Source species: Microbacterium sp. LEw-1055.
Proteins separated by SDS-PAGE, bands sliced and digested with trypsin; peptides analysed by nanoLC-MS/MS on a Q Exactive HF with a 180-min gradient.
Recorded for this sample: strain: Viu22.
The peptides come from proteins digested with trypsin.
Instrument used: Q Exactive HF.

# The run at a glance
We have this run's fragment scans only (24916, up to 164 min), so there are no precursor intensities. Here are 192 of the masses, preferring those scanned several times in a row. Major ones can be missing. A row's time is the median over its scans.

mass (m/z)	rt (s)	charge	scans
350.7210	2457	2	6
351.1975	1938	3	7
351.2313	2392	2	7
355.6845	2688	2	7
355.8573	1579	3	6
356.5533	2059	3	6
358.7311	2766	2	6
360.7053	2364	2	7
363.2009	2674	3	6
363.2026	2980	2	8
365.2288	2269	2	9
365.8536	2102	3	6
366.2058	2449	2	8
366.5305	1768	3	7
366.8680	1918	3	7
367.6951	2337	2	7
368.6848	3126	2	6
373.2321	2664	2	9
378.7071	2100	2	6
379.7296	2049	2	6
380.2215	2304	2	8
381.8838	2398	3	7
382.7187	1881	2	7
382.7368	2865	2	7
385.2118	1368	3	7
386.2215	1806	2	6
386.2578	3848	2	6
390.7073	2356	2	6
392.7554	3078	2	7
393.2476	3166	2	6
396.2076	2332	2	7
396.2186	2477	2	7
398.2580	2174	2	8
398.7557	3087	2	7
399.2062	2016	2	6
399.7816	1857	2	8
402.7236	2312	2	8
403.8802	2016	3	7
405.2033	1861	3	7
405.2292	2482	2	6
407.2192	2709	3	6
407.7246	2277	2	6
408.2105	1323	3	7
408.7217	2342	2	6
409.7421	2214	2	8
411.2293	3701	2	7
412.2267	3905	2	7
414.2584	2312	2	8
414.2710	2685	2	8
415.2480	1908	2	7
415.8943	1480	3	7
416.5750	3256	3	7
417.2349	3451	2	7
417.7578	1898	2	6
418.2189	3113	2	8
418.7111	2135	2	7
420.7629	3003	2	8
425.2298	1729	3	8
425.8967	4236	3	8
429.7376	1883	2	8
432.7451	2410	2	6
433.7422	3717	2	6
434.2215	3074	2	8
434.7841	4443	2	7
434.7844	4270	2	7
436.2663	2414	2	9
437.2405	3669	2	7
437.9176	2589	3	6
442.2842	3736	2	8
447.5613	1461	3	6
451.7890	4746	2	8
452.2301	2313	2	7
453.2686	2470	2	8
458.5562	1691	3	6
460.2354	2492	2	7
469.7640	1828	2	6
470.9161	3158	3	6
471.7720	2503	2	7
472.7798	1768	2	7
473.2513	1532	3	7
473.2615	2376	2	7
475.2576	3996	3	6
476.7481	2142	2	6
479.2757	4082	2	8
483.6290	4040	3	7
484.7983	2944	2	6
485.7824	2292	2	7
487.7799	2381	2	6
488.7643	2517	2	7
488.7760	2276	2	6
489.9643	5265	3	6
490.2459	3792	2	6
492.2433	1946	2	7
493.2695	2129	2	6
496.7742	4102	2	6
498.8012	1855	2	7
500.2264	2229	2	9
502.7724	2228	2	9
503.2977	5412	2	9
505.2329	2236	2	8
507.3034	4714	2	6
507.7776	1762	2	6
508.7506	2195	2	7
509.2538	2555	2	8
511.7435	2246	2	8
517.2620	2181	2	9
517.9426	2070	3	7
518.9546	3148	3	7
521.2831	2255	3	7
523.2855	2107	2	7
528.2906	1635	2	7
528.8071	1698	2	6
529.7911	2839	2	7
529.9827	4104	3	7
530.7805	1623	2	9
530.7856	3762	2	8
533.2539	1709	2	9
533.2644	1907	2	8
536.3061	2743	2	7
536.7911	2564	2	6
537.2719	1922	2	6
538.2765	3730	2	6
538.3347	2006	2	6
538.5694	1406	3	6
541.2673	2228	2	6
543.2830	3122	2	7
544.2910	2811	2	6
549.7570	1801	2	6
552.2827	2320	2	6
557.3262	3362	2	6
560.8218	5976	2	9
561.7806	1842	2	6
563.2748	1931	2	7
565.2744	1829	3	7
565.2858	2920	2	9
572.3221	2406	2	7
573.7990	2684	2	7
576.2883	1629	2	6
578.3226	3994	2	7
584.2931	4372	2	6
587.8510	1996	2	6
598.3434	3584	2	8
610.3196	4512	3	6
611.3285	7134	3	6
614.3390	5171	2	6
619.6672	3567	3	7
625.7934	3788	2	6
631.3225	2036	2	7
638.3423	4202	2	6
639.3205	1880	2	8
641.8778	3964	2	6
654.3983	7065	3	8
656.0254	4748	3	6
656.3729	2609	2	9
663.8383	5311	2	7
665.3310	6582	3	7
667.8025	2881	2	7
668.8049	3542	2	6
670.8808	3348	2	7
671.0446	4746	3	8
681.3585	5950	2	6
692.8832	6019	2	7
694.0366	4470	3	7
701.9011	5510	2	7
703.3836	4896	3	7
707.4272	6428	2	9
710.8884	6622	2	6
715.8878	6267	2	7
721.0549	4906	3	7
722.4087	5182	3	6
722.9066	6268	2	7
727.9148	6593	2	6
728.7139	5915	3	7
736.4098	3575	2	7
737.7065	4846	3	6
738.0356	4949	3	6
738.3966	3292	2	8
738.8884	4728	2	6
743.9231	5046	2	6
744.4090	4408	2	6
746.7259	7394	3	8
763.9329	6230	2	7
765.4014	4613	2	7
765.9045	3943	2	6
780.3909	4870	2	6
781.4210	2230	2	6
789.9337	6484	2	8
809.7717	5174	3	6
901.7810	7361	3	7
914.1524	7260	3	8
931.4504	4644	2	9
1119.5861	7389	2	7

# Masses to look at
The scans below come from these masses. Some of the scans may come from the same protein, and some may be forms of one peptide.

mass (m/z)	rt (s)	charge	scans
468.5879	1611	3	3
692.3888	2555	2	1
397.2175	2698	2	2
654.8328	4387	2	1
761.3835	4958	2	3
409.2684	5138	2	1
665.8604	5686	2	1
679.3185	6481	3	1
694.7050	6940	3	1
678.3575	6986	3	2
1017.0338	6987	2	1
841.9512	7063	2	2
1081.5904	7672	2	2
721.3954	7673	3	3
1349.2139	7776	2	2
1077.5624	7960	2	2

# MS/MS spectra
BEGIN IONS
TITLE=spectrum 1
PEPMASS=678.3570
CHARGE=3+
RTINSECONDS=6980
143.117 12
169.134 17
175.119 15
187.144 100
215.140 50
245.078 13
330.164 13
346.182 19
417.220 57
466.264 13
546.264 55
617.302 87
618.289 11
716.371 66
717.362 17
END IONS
Annotated peaks:
y1+	175.119
a2+	187.144
b2+	215.140
internal-DE	245.078
internal-TID	330.164
y3+	346.182
y4+	417.220
y5+	546.264
y6+	617.302
y7+	716.371
Likeliest peptide: TLYPVSVTIDEVVAEAGNR
Posterior probability: 90%

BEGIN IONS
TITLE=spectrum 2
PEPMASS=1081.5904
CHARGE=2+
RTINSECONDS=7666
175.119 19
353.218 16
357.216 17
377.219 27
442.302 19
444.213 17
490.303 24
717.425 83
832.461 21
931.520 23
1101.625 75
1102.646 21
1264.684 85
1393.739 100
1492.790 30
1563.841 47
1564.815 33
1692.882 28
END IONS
Annotated peaks:
y1+	175.119
b4-H2O+	353.218
internal-LSGV	357.216
y3+	377.219
y4+	490.303
y6+	717.425
y7+	832.461
y8+	931.520
y10+	1101.625
y11+	1264.684
y12+	1393.739
y13+	1492.790
y14+	1563.841
y15+	1692.882
Likeliest peptide: ILSGVEAVEYGLVDQVLTTR
Posterior probability: 99%

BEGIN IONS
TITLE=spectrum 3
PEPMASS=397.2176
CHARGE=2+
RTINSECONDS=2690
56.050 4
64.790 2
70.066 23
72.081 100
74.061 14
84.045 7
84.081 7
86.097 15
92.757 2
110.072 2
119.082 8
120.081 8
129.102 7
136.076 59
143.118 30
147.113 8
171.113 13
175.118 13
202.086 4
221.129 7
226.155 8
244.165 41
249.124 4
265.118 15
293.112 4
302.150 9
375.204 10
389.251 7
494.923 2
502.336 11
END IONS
Annotated peaks: no assignments
Likeliest peptide: no reliable match

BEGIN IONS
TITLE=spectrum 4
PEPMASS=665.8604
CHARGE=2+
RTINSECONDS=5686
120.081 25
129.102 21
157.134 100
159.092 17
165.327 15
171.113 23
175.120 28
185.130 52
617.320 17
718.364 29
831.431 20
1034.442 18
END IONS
Annotated peaks:
W immonium	159.092
b2+	171.113
y1+	175.120
y4+	617.320
y5+	718.364
Likeliest peptide: LGLDTLTQWQR
Posterior probability: 99%

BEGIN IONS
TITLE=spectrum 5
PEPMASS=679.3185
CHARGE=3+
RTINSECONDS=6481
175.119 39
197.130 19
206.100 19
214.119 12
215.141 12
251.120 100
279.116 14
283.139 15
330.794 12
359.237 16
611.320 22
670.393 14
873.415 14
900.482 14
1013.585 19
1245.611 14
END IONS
Annotated peaks:
y1+	175.119
a2+	251.120
b2+	279.116
y3+	359.237
y5+	611.320
y7+	873.415
Likeliest peptide: MFELDGVELEFDHDALR
Posterior probability: 90%

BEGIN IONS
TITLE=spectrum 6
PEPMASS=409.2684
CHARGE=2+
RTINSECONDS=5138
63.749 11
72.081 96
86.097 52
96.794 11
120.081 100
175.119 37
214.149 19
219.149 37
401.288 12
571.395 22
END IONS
Annotated peaks:
V immonium	72.081
L/I immonium	86.097
F immonium	120.081
y1+	175.119
a2+	219.149
y3+	401.288
y5+	571.395
Likeliest peptide: VFGLILR
Posterior probability: 90%
From: ECF RNA polymerase sigma factor SigK (sigK, A0ACD4B3U3, Microbacterium maritypicum)

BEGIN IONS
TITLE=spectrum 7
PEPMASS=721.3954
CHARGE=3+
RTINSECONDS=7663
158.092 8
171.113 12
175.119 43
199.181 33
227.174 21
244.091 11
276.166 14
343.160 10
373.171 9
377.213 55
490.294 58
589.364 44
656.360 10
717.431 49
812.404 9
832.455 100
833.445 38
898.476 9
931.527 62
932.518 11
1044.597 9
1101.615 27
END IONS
The same neutral mass as scan 2, in a different charge state and at about the same time. The peaks in common include that scan's y1+, y3+, y4+, y6+, y7+, y8+ and y10+.
Annotated peaks:
y1-NH3+	158.092
internal-AV	171.113
y1+	175.119
a2+	199.181
b2+	227.174
internal-DQ	244.091
y2+	276.166
internal-VDQ	343.160
internal-SGVE	373.171
y3+	377.213
y4+	490.294
y5+	589.364
y6+	717.431
y7+	832.455
b9+	898.476
y8+	931.527
y9+	1044.597
y10+	1101.615
Likeliest peptide: ILSGVEAVEYGLVDQVLTTR
Posterior probability: 99%

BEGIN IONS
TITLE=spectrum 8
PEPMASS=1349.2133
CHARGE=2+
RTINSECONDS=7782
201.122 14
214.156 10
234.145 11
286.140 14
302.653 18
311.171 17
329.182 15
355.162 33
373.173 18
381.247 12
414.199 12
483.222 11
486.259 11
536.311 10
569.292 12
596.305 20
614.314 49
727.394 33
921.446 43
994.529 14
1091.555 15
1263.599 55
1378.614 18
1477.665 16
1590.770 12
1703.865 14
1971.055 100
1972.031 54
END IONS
Annotated peaks:
internal-SI	201.122
y2+	234.145
b3+	286.140
internal-SIQ-H2O	311.171
internal-SIQ	329.182
b4-H2O+	355.162
b4+	373.173
internal-LPAV	381.247
b5+	486.259
b6-H2O+	596.305
b6+	614.314
b7+	727.394
y9+	921.446
y11+	1091.555
y13+	1263.599
y14+	1378.614
y16+	1590.770
y17+	1703.865
y20+	1971.055
Likeliest peptide: IGDSIQLPAVLLVDGDAVTTDADALSK
Posterior probability: 90%

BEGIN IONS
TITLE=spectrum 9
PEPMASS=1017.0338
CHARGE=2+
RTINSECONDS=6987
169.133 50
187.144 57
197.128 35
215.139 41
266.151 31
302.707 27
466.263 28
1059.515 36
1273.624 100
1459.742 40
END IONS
Annotated peaks:
a2+	187.144
b2-H2O+	197.128
b2+	215.139
y10+	1059.515
y12+	1273.624
y14+	1459.742
Likeliest peptide: TLYPVSVTIDEVVAEAGNR
Posterior probability: 60%

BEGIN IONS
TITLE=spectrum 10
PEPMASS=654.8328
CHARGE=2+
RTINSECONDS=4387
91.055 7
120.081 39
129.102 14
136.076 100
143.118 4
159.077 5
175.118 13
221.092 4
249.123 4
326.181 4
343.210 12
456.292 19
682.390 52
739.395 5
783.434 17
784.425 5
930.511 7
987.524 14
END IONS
Annotated peaks:
F immonium	120.081
Y immonium	136.076
b2+	159.077
y1+	175.118
internal-YG	221.092
internal-FT	249.123
y3-NH3+	326.181
y3+	343.210
y4+	456.292
y6+	682.390
y7+	783.434
y8+	930.511
y9+	987.524
Likeliest peptide: GTYGFTPELPAR
Posterior probability: 99%

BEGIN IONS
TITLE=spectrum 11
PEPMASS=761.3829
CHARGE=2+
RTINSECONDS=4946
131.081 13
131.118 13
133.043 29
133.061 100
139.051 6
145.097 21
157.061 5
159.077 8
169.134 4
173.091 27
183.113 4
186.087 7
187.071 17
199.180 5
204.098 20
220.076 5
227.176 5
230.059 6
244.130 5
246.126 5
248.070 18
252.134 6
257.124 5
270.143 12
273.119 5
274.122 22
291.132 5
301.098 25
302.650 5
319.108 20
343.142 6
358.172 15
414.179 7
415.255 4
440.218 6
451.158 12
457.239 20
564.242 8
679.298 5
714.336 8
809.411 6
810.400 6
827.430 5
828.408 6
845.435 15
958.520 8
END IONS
Annotated peaks:
internal-SA-CO	131.081
C(cam) immonium	133.043
y1+	133.061
a2+	145.097
internal-SA	159.077
b2+	173.091
y2-H2O+	186.087
y2-NH3+	187.071
internal-LI-CO	199.180
y2+	204.098
internal-C[Carbamidomethyl]S-CO	220.076
internal-LI	227.176
internal-C[Carbamidomethyl]S-H2O	230.059
b3+	244.130
internal-LC[Carbamidomethyl]-CO	246.126
internal-C[Carbamidomethyl]S	248.070
internal-AAN	257.124
y3-H2O+	273.119
internal-LC[Carbamidomethyl]	274.122
y3+	291.132
internal-C[Carbamidomethyl]SA-H2O	301.098
internal-C[Carbamidomethyl]SA	319.108
b4+	358.172
internal-STLI	415.255
b5-NH3+	440.218
y4+	451.158
b5+	457.239
y5+	564.242
b8-H2O+	714.336
b9-H2O+	827.430
b9-NH3+	828.408
b9+	845.435
b10+	958.520
Likeliest peptide: TAANVSSTLILC[Carbamidomethyl]SAN
Posterior probability: 99%

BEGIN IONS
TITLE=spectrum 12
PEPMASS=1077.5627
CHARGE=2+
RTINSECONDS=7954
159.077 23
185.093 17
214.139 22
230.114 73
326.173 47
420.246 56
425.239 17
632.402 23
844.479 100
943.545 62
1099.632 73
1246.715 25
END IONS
Annotated peaks:
b2+	159.077
b3+	230.114
internal-PDL	326.173
y4+	420.246
internal-VPDL	425.239
y6+	632.402
y8+	844.479
y9+	943.545
y11+	1099.632
y12+	1246.715
Likeliest peptide: TGAMFASELFGVVPDLVTTAK
Posterior probability: 90%

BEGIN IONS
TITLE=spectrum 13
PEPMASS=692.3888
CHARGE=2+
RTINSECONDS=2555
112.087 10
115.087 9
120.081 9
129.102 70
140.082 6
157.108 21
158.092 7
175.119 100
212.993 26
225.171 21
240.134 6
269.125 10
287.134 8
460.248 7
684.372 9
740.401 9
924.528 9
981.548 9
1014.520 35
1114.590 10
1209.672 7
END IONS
Annotated peaks:
R-NH3 immonium	112.087
y1-H2O+	157.108
y1-NH3+	158.092
y1+	175.119
y2-NH3+	287.134
y4+	460.248
b6+	740.401
b8+	924.528
b9+	981.548
y10+	1114.590
b11+	1209.672
Likeliest peptide: RLVQENLAGVER
Posterior probability: 90%

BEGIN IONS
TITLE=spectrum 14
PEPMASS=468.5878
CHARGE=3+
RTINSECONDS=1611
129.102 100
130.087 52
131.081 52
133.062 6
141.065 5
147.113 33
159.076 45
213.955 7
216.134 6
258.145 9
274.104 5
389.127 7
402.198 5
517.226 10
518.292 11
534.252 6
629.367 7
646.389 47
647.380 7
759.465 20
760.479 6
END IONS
Annotated peaks:
y1-H2O+	129.102
y1-NH3+	130.087
internal-SA-CO	131.081
internal-SA-H2O	141.065
y1+	147.113
internal-SA	159.076
b2+	216.134
y2-H2O+	258.145
internal-SAD	274.104
internal-SADD	389.127
b4+	402.198
b5+	517.226
y5-NH3+	629.367
y5+	646.389
y6+	759.465
Likeliest peptide: KSADDQITRLEK
Posterior probability: 99%

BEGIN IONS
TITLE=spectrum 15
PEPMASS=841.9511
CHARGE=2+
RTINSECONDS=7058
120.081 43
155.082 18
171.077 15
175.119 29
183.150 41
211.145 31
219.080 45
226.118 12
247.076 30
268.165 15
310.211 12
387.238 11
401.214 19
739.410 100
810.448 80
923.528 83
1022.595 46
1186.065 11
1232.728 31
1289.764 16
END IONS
Annotated peaks:
F immonium	120.081
internal-GP	155.082
y1+	175.119
internal-PL-CO	183.150
internal-PL	211.145
a2+	219.080
internal-PQ	226.118
b2+	247.076
internal-GPL	268.165
internal-PLV	310.211
y3+	401.214
y6+	739.410
y7+	810.448
y8+	923.528
y9+	1022.595
y11+	1232.728
y12+	1289.764
Likeliest peptide: DMFGPLVLAPQLPER
Posterior probability: 99%

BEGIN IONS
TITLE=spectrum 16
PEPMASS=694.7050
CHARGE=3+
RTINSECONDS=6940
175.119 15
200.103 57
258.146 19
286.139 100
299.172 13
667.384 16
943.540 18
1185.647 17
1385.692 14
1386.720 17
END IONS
Annotated peaks:
y1+	175.119
internal-AQ	200.103
a3+	258.146
b3+	286.139
internal-AQV	299.172
y5+	667.384
y7+	943.540
y10+	1185.647
y12+	1385.692
Likeliest peptide: DGLIAQVAENGAYLHELLR
Posterior probability: 90%

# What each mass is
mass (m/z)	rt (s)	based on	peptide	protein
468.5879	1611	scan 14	KSADDQITRLEK	-
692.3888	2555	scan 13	RLVQENLAGVER	-
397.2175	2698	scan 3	no label	-
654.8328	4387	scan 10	GTYGFTPELPAR	-
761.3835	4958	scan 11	TAANVSSTLILC[Carbamidomethyl]SAN	-
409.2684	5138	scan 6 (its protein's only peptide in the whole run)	VFGLILR	sigK (rests on one peptide)
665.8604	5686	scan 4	LGLDTLTQWQR	-
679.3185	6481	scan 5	MFELDGVELEFDHDALR	-
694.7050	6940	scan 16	DGLIAQVAENGAYLHELLR	-
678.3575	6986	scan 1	TLYPVSVTIDEVVAEAGNR	-
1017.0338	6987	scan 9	TLYPVSVTIDEVVAEAGNR (uncertain)	-
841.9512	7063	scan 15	DMFGPLVLAPQLPER	-
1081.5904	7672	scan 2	ILSGVEAVEYGLVDQVLTTR	-
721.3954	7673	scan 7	ILSGVEAVEYGLVDQVLTTR	-
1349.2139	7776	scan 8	IGDSIQLPAVLLVDGDAVTTDADALSK	-
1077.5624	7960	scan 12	TGAMFASELFGVVPDLVTTAK	-